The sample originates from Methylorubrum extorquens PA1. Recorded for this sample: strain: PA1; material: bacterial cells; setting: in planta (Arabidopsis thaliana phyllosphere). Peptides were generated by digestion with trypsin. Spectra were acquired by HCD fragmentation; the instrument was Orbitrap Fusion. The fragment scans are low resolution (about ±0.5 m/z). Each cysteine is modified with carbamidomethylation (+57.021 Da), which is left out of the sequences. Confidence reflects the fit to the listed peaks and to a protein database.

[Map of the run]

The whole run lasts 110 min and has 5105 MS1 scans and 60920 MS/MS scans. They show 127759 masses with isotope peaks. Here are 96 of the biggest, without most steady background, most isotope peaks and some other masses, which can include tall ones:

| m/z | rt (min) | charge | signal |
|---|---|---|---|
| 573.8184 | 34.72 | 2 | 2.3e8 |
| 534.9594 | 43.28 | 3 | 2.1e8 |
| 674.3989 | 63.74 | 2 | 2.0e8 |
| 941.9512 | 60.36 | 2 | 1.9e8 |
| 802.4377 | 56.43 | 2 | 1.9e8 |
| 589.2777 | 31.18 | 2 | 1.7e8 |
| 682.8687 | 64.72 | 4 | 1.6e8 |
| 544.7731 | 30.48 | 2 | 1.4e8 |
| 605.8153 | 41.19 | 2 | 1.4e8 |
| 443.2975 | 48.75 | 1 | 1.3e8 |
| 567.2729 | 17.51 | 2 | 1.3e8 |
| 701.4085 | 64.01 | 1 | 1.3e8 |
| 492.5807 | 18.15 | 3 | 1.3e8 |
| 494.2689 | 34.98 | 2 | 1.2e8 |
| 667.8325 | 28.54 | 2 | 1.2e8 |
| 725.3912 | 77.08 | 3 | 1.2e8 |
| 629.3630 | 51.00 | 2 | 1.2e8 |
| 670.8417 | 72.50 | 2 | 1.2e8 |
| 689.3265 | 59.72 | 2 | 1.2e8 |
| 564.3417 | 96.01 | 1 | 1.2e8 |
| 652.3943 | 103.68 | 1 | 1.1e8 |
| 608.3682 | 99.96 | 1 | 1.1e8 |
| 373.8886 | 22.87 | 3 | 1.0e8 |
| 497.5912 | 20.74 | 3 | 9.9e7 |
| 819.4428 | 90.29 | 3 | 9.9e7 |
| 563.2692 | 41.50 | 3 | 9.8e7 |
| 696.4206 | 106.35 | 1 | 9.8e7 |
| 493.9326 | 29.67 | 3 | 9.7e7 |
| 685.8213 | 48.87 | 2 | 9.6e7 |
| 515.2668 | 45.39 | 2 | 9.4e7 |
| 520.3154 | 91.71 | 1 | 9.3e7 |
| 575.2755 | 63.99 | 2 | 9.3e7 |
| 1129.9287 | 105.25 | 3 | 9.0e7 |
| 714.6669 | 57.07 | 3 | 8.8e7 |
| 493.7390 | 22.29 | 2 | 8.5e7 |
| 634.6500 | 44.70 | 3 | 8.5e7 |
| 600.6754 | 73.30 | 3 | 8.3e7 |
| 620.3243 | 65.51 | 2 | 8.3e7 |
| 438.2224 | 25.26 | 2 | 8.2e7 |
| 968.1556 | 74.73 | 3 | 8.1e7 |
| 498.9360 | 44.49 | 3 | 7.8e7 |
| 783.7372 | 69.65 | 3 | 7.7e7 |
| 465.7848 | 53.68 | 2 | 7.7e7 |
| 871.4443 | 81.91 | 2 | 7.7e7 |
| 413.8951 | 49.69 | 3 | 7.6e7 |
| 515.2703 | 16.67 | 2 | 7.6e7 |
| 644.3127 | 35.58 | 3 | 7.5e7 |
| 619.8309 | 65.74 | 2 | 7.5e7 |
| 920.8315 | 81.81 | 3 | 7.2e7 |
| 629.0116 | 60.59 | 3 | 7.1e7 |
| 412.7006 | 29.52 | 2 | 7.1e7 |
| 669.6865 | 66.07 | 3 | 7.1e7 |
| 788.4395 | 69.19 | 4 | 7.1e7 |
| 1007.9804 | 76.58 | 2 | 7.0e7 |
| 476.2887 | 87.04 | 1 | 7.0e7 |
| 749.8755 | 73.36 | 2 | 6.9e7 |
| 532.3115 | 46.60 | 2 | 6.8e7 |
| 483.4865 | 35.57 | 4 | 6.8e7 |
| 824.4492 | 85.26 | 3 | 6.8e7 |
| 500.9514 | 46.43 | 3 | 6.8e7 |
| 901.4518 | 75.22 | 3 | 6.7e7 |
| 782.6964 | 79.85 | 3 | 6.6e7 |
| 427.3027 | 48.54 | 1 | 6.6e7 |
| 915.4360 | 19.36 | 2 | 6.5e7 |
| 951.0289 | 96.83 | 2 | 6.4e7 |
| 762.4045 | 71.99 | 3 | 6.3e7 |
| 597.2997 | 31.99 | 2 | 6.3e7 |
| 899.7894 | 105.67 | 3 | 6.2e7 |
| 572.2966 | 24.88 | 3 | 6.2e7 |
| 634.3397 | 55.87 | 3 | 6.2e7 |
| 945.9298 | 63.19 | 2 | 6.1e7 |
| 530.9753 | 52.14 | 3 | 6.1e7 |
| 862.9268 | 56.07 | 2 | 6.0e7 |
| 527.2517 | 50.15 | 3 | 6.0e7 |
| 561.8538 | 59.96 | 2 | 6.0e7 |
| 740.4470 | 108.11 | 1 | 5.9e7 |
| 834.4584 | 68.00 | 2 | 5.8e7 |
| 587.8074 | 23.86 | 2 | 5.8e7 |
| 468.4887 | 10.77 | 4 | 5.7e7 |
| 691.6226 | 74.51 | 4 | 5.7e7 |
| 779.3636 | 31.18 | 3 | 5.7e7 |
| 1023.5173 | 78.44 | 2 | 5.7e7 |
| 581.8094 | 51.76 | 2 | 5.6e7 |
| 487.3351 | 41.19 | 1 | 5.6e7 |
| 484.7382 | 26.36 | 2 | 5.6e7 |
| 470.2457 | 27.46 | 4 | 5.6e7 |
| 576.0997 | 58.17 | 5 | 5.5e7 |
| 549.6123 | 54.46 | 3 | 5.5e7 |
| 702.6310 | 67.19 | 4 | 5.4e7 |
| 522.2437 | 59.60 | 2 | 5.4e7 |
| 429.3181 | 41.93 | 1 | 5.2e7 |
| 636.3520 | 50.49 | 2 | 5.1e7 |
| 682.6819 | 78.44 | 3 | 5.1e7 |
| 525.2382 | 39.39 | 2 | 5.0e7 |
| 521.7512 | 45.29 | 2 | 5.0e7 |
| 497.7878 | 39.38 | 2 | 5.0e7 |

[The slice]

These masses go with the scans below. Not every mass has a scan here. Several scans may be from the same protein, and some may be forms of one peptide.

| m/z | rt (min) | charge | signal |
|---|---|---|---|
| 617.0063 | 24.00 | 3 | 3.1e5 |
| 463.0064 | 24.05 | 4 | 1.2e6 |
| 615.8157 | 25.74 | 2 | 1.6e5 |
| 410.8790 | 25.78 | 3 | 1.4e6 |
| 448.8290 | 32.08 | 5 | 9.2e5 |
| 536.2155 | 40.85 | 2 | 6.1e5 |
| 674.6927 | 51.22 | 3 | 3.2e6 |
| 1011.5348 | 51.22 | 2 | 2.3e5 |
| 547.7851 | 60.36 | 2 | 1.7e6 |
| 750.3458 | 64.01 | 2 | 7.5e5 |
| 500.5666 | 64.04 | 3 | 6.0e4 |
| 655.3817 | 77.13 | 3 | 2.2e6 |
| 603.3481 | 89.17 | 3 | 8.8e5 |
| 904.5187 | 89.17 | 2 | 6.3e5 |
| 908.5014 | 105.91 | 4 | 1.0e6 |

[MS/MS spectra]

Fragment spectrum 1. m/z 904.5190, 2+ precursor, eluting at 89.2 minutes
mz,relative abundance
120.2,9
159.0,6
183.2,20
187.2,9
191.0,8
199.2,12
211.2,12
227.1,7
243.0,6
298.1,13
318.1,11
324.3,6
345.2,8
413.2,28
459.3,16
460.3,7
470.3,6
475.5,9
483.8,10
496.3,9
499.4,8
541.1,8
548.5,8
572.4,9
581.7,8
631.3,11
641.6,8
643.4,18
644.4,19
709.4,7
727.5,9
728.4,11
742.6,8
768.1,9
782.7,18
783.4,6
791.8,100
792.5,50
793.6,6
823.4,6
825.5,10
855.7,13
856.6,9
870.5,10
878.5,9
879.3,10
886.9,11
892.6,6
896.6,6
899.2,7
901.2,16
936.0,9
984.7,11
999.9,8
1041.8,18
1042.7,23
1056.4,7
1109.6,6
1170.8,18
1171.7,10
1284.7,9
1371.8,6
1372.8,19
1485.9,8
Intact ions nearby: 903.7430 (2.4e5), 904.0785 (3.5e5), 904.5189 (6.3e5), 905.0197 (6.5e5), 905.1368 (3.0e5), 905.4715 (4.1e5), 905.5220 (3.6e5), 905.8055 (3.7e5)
Shortlist:
1) LIPLSDGAGEIVALGAGVR [confident, 99%]
Peak identities: {"y5+": 459.3, "y6+": 572.4, "y7+": 643.4, "y8+": 742.6, "y9+": 855.7, "y10+": 984.7, "y11+": 1041.8, "y14+": 1284.7, "y15+": 1371.8, "y17++": 791.8, "b2+": 227.1, "b3+": 324.3, "y17-H2O++": 782.7, "a2+": 199.2, "y5+ isotope": 460.3}

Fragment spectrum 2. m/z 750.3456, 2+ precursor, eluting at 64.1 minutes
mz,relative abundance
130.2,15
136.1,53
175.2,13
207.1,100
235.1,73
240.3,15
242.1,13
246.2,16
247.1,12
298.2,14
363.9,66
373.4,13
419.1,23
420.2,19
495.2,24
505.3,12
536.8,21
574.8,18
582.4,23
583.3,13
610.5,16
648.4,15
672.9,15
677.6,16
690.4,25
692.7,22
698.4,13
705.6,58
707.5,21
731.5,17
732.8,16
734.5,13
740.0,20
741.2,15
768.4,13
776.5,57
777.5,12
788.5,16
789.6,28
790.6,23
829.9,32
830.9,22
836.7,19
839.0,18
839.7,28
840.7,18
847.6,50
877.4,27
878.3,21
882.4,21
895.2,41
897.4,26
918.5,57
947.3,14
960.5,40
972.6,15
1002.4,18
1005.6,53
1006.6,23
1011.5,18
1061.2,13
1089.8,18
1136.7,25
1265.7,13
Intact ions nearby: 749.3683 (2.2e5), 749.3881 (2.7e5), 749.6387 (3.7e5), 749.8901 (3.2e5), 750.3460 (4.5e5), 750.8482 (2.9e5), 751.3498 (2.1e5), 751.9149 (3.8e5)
Shortlist:
1) AYEMSAAAGLDSWK [confident, 99%]
Peak identities: {"y5+": 648.4, "y6+": 705.6, "y7+": 776.5, "y8+": 847.6, "y9+": 918.5, "y10+": 1005.6, "y11+": 1136.7, "y12+": 1265.7, "b2+": 235.1, "b3+": 363.9, "b4+": 495.2, "b5+": 582.4, "y1-NH3+": 130.2, "a2+": 207.1, "imm. Y": 136.1, "y10+ isotope": 1006.6}

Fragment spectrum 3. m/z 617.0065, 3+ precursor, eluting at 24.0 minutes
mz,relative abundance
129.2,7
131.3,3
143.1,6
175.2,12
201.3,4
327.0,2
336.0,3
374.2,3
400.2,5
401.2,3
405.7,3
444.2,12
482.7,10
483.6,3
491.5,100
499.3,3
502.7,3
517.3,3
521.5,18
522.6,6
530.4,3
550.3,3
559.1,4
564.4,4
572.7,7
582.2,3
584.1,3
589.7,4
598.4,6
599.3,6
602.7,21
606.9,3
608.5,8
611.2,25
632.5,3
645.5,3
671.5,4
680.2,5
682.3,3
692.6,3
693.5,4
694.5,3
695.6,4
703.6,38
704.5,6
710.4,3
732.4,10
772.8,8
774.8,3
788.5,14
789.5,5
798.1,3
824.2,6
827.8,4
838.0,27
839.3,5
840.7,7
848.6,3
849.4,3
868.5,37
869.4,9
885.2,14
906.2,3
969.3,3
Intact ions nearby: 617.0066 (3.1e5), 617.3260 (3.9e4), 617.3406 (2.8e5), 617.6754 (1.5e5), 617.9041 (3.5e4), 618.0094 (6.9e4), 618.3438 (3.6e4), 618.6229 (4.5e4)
Shortlist:
1) SAERPTPEPGRGQVLVR [confident, 99%]
Peak identities: {"y1+": 175.2, "y6+": 671.5, "y9++": 491.5, "y13++": 703.6, "y14+++": 521.5, "b4+": 444.2, "b8+": 868.5, "b15++": 788.5, "b16++": 838.0, "precursor-H2O+++": 611.2, "b8+ isotope": 869.4}

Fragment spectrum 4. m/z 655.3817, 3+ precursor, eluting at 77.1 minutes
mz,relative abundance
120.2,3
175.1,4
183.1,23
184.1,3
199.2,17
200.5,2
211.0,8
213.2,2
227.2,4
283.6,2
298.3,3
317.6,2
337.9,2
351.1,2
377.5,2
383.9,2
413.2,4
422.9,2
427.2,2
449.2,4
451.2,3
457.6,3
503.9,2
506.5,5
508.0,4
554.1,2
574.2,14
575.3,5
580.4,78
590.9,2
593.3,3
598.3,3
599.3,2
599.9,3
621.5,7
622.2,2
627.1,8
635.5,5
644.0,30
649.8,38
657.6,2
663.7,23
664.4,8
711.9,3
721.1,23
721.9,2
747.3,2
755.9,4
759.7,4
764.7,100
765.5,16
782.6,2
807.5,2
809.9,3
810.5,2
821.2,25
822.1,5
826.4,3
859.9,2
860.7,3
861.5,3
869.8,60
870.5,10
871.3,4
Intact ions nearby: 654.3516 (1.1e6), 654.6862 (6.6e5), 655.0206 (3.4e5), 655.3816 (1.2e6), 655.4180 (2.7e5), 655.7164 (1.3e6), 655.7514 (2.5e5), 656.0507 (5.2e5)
Shortlist:
1) LIPLSDGAGEIVALGAGVRR [probable, 90%]
Peak identities: {"y1+": 175.1, "y14++": 663.7, "y15++": 721.1, "y16++": 764.7, "y17++": 821.2, "y18++": 869.8, "y18+++": 580.4, "b2+": 227.2, "a2+": 199.2, "b12-H2O++ or y18-H2O+++": 574.2, "precursor-H2O+++": 649.8}

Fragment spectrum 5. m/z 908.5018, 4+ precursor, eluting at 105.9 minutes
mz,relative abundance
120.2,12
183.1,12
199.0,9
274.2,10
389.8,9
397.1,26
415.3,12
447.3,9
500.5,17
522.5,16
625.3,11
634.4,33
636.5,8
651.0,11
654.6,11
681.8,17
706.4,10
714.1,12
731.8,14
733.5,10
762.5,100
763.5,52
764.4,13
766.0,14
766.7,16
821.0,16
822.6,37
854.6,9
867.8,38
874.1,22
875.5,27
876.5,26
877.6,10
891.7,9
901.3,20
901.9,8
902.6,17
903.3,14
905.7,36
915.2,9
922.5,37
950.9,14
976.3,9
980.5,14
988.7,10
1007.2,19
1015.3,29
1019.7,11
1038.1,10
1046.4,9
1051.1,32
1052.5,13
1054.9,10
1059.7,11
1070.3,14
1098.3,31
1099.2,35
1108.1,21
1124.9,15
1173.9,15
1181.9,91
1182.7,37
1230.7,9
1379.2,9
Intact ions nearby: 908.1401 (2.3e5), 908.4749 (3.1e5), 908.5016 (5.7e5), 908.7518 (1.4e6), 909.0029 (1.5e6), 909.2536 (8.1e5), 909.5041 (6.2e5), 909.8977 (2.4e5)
Shortlist:
1) SIASTRPGGHIGLIGLLAQGEAFDPLAILGASCIVR [probable, 90%]
Peak identities: {"y2+": 274.2, "y5+": 634.4, "y7+": 762.5, "y8+": 875.5, "y9+": 988.7, "y10+": 1059.7, "b16++": 766.0, "b17++": 822.6, "b19++": 922.5, "b20++": 950.9, "b21++": 1015.3, "b24++": 1181.9, "b28++": 1379.2, "b2-H2O+": 183.1, "y20++ or b22++": 1051.1, "imm. F": 120.2, "y7+ isotope": 763.5}

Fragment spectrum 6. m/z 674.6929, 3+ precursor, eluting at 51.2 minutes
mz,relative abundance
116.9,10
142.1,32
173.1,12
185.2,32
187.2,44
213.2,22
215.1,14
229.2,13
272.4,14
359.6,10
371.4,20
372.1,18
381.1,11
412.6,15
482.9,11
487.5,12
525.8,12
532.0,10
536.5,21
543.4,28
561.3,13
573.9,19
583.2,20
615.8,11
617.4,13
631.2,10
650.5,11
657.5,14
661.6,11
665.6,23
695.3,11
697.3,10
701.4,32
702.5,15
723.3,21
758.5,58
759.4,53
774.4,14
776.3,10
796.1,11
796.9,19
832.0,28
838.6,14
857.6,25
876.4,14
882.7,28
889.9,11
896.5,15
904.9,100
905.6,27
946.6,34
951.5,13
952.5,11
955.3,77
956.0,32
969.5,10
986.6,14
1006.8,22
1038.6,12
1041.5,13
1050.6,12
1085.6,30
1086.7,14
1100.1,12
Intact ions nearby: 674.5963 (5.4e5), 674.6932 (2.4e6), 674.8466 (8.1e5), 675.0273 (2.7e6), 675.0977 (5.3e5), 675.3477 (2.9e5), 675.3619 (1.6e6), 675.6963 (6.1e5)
Shortlist:
1) LTGGTGVDHVVEVGGTGTLPR [confident, 99%]
Peak identities: {"y5+": 543.4, "y8+": 758.5, "y9+": 857.6, "y10+": 986.6, "y11+": 1085.6, "y16++": 796.9, "y16+++": 532.0, "y19++": 904.9, "y20++": 955.3, "b2+": 215.1, "b12++": 583.2, "y10-NH3+": 969.5, "a2+": 187.2, "y13++ or b14++": 661.6, "y7+ or b8+": 701.4, "y18++ or b19++": 876.4, "y11+ isotope": 1086.7}

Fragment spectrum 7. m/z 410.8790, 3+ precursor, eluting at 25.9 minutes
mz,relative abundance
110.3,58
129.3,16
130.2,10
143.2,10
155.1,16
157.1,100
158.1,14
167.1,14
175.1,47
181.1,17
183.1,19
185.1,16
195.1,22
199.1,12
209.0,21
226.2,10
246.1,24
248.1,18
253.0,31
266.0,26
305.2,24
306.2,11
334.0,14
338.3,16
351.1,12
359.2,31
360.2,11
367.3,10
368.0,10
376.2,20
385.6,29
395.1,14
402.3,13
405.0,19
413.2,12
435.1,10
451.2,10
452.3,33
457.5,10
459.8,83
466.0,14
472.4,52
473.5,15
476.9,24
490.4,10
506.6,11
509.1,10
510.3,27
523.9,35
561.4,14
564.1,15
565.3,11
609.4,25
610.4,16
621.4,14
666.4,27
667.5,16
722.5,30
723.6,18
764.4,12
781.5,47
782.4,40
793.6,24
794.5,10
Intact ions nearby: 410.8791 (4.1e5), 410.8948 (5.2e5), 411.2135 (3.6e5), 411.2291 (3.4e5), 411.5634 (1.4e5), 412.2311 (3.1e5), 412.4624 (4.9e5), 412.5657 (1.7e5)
Shortlist:
1) ALGAHDTINYR [confident, 99%]
Peak identities: {"y1+": 175.1, "y2+": 338.3, "y3+": 452.3, "y6+": 781.5, "y7++": 459.8, "y9++": 523.9, "y1-H2O+ or a2+": 157.1, "y5++ or b7++": 334.0, "y4+ or b6+": 565.3, "y5+ or b7+": 666.4, "precursor-H2O+++": 405.0, "imm. H": 110.3}

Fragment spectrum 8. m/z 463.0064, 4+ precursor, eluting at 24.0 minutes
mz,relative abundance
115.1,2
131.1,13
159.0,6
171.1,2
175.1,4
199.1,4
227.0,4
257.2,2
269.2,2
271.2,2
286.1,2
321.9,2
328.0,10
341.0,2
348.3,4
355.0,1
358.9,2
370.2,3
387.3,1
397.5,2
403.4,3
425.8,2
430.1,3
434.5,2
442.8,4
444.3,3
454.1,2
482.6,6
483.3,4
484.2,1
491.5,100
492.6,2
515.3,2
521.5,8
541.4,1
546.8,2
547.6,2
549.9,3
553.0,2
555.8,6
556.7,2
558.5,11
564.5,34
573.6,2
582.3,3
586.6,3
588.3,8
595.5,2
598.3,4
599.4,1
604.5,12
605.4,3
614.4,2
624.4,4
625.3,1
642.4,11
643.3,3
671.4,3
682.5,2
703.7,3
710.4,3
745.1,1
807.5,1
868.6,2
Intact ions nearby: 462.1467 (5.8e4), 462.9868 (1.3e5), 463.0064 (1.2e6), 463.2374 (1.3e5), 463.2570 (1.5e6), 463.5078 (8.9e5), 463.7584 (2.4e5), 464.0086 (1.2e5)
Same neutral mass as scan 3, in a different charge state and at about the same time. Recurring here: that scan's b4+, y1+, y6+, y9++ and y13++.
Shortlist:
1) SAERPTPEPGRGQVLVR [confident, 99%]
Peak identities: {"y1+": 175.1, "y5+": 614.4, "y6+": 671.4, "y8++": 442.8, "y9++": 491.5, "y9+++": 328.0, "y10++": 555.8, "y11++": 604.5, "y13++": 703.7, "y15+++": 564.5, "b2+": 159.0, "b4+": 444.3, "b6+": 642.4, "b13++": 682.5, "y15-H2O+++": 558.5, "a2+": 131.1, "b6+ isotope": 643.3}

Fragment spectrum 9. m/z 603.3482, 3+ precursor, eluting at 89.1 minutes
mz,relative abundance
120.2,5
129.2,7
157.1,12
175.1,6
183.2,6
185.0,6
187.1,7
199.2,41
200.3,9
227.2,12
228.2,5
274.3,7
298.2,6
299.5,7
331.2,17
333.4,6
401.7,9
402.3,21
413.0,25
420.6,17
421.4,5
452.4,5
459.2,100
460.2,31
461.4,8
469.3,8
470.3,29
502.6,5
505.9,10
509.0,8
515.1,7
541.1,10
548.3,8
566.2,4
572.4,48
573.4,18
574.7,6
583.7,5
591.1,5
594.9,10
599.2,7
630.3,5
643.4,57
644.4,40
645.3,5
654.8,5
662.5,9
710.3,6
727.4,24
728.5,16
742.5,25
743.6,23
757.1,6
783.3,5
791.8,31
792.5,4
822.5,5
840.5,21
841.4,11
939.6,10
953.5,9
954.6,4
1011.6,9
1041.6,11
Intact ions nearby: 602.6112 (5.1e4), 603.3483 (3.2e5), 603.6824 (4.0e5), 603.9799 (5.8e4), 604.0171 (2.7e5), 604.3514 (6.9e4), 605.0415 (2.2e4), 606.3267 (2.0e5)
Same neutral mass as scan 1, at another charge and at about the same time. The peaks in common include that scan's b2+, y5+, y6+, y7+, y8+, y11+ and y17++.
Shortlist:
1) LIPLSDGAGEIVALGAGVR [confident, 99%]
Peak identities: {"y1+": 175.1, "y2+": 274.3, "y3+": 331.2, "y4+": 402.3, "y5+": 459.2, "y6+": 572.4, "y7+": 643.4, "y8+": 742.5, "y11+": 1041.6, "y17++": 791.8, "b2+": 227.2, "b9++": 413.0, "b10+": 953.5, "y1-H2O+": 157.1, "a2+": 199.2, "y12-NH3++ or y12-H2O++": 548.3, "y5+ isotope": 460.2, "y6+ isotope": 573.4, "b10+ isotope": 954.6}

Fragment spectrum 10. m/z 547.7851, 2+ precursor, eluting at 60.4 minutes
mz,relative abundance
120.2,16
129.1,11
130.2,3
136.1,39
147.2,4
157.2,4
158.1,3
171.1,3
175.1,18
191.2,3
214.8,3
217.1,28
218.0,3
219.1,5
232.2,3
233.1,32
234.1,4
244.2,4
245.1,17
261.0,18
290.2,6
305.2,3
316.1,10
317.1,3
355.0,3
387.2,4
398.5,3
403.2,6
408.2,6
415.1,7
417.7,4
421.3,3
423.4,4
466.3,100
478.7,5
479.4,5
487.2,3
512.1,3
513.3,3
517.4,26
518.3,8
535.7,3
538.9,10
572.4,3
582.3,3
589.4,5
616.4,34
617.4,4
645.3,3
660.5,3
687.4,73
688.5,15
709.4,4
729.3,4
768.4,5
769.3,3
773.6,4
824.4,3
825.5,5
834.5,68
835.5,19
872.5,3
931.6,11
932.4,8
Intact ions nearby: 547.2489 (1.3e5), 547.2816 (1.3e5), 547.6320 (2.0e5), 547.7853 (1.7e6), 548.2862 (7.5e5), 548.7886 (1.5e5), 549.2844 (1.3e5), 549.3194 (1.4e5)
Shortlist:
1) YPFAVNLDR [confident, 99%]
Peak identities: {"y1+": 175.1, "y2+": 290.2, "y4+": 517.4, "y5+": 616.4, "y6+": 687.4, "y7+": 834.5, "y8+": 931.6, "y8++": 466.3, "b2+": 261.0, "b3+": 408.2, "b4+": 479.4, "y1-H2O+": 157.2, "a2+": 233.1, "precursor-H2O++": 538.9, "imm. F": 120.2, "y4+ isotope": 518.3, "y5+ isotope": 617.4, "y6+ isotope": 688.5, "y7+ isotope": 835.5, "y8+ isotope": 932.4}

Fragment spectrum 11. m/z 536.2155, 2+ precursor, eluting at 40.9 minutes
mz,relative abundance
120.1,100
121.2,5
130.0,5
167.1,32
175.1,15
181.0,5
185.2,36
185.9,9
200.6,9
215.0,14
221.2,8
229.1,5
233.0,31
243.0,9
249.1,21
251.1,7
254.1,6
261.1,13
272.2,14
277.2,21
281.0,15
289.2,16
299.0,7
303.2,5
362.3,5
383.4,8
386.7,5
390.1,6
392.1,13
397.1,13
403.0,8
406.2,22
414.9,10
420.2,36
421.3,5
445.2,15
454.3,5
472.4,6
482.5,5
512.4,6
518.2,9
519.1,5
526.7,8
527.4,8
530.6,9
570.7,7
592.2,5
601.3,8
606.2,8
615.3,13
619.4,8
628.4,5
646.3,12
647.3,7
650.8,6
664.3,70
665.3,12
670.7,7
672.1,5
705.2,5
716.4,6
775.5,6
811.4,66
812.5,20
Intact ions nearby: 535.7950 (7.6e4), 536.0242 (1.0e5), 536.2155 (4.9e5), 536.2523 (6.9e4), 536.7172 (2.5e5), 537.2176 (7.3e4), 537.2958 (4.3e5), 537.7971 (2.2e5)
Shortlist:
1) EMFEDMNR [confident, 99%]
Peak identities: {"y1+": 175.1, "y2+": 289.2, "y3+": 420.2, "y5+": 664.3, "y6+": 811.4, "y6++": 406.2, "b2+": 261.1, "y2-NH3+": 272.2, "y4-NH3+": 518.2, "y5-H2O+": 646.3, "b3-H2O+": 390.1, "a2+": 233.0, "precursor-H2O++": 527.4, "imm. F": 120.1, "y3+ isotope": 421.3, "y5+ isotope": 665.3, "y6+ isotope": 812.5}

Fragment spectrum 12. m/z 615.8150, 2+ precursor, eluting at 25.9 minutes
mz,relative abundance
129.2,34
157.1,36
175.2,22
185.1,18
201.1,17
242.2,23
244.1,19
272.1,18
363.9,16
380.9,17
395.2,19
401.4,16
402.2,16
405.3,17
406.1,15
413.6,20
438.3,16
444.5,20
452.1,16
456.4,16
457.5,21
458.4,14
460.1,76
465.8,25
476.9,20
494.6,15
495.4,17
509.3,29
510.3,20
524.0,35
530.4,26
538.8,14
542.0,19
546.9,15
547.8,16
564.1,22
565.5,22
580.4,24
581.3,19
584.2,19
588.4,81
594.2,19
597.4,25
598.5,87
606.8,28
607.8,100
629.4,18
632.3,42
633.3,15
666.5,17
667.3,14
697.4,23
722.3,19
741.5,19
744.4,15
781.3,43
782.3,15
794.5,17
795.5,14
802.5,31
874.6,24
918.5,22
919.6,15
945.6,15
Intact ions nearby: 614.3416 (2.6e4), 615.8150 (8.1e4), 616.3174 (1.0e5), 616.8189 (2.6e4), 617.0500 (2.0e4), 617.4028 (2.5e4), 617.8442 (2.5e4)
The same neutral mass as scan 7, in a different charge state and at about the same time. Recurring here: that scan's y1+, y3+, y6+, y7++ and y9++.
Shortlist:
1) ALGAHDTINYR [confident, 99%]
Peak identities: {"y1+": 175.2, "y3+": 452.1, "y6+": 781.3, "y7+": 918.5, "y7++": 460.1, "y8++": 495.4, "y9++": 524.0, "y10++": 580.4, "b2+": 185.1, "b3+": 242.2, "a2+": 157.1, "y4+ or b6+": 565.5, "y5+ or b7+": 666.5, "precursor-H2O++": 606.8, "precursor-NH3++": 607.8, "y6+ isotope": 782.3, "y7+ isotope": 919.6}

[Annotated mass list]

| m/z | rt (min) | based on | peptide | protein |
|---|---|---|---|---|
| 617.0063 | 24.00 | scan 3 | SAERPTPEPGRGQVLVR | Alcohol dehydrogenase zinc-binding domain protein (B7KUR1) |
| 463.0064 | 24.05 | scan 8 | SAERPTPEPGRGQVLVR | Alcohol dehydrogenase zinc-binding domain protein (B7KUR1) |
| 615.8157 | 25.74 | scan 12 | ALGAHDTINYR | Alcohol dehydrogenase zinc-binding domain protein (B7KUR1) |
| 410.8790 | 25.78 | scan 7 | ALGAHDTINYR | Alcohol dehydrogenase zinc-binding domain protein (B7KUR1) |
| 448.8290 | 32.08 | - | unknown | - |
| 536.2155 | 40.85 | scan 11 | EMFEDMNR | Alcohol dehydrogenase zinc-binding domain protein (B7KUR1) |
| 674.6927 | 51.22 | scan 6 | LTGGTGVDHVVEVGGTGTLPR | Alcohol dehydrogenase zinc-binding domain protein (B7KUR1) |
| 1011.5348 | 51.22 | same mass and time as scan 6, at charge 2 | LTGGTGVDHVVEVGGTGTLPR | Alcohol dehydrogenase zinc-binding domain protein (B7KUR1) |
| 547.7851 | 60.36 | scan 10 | YPFAVNLDR | Alcohol dehydrogenase zinc-binding domain protein (B7KUR1) |
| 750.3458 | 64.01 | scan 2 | AYEMSAAAGLDSWK | Alcohol dehydrogenase zinc-binding domain protein (B7KUR1) |
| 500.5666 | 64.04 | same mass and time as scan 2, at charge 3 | AYEMSAAAGLDSWK | Alcohol dehydrogenase zinc-binding domain protein (B7KUR1) |
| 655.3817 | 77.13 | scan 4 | LIPLSDGAGEIVALGAGVRR | a variant or close relative of Alcohol dehydrogenase zinc-binding domain protein (B7KUR1) |
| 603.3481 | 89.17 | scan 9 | LIPLSDGAGEIVALGAGVR | a variant or close relative of Alcohol dehydrogenase zinc-binding domain protein (B7KUR1) |
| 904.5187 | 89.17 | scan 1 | LIPLSDGAGEIVALGAGVR | a variant or close relative of Alcohol dehydrogenase zinc-binding domain protein (B7KUR1) |
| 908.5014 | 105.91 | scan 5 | SIASTRPGGHIGLIGLLAQGEAFDPLAILGASCIVR | Alcohol dehydrogenase zinc-binding domain protein (B7KUR1) |

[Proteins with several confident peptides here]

- Scans 1, 2, 3, 4, 5, 6, 7, 8, 9, 10, 11 and 12: 9 peptides of Alcohol dehydrogenase zinc-binding domain protein (Mchl_3470, B7KUR1, Methylorubrum extorquens) or of its close relatives.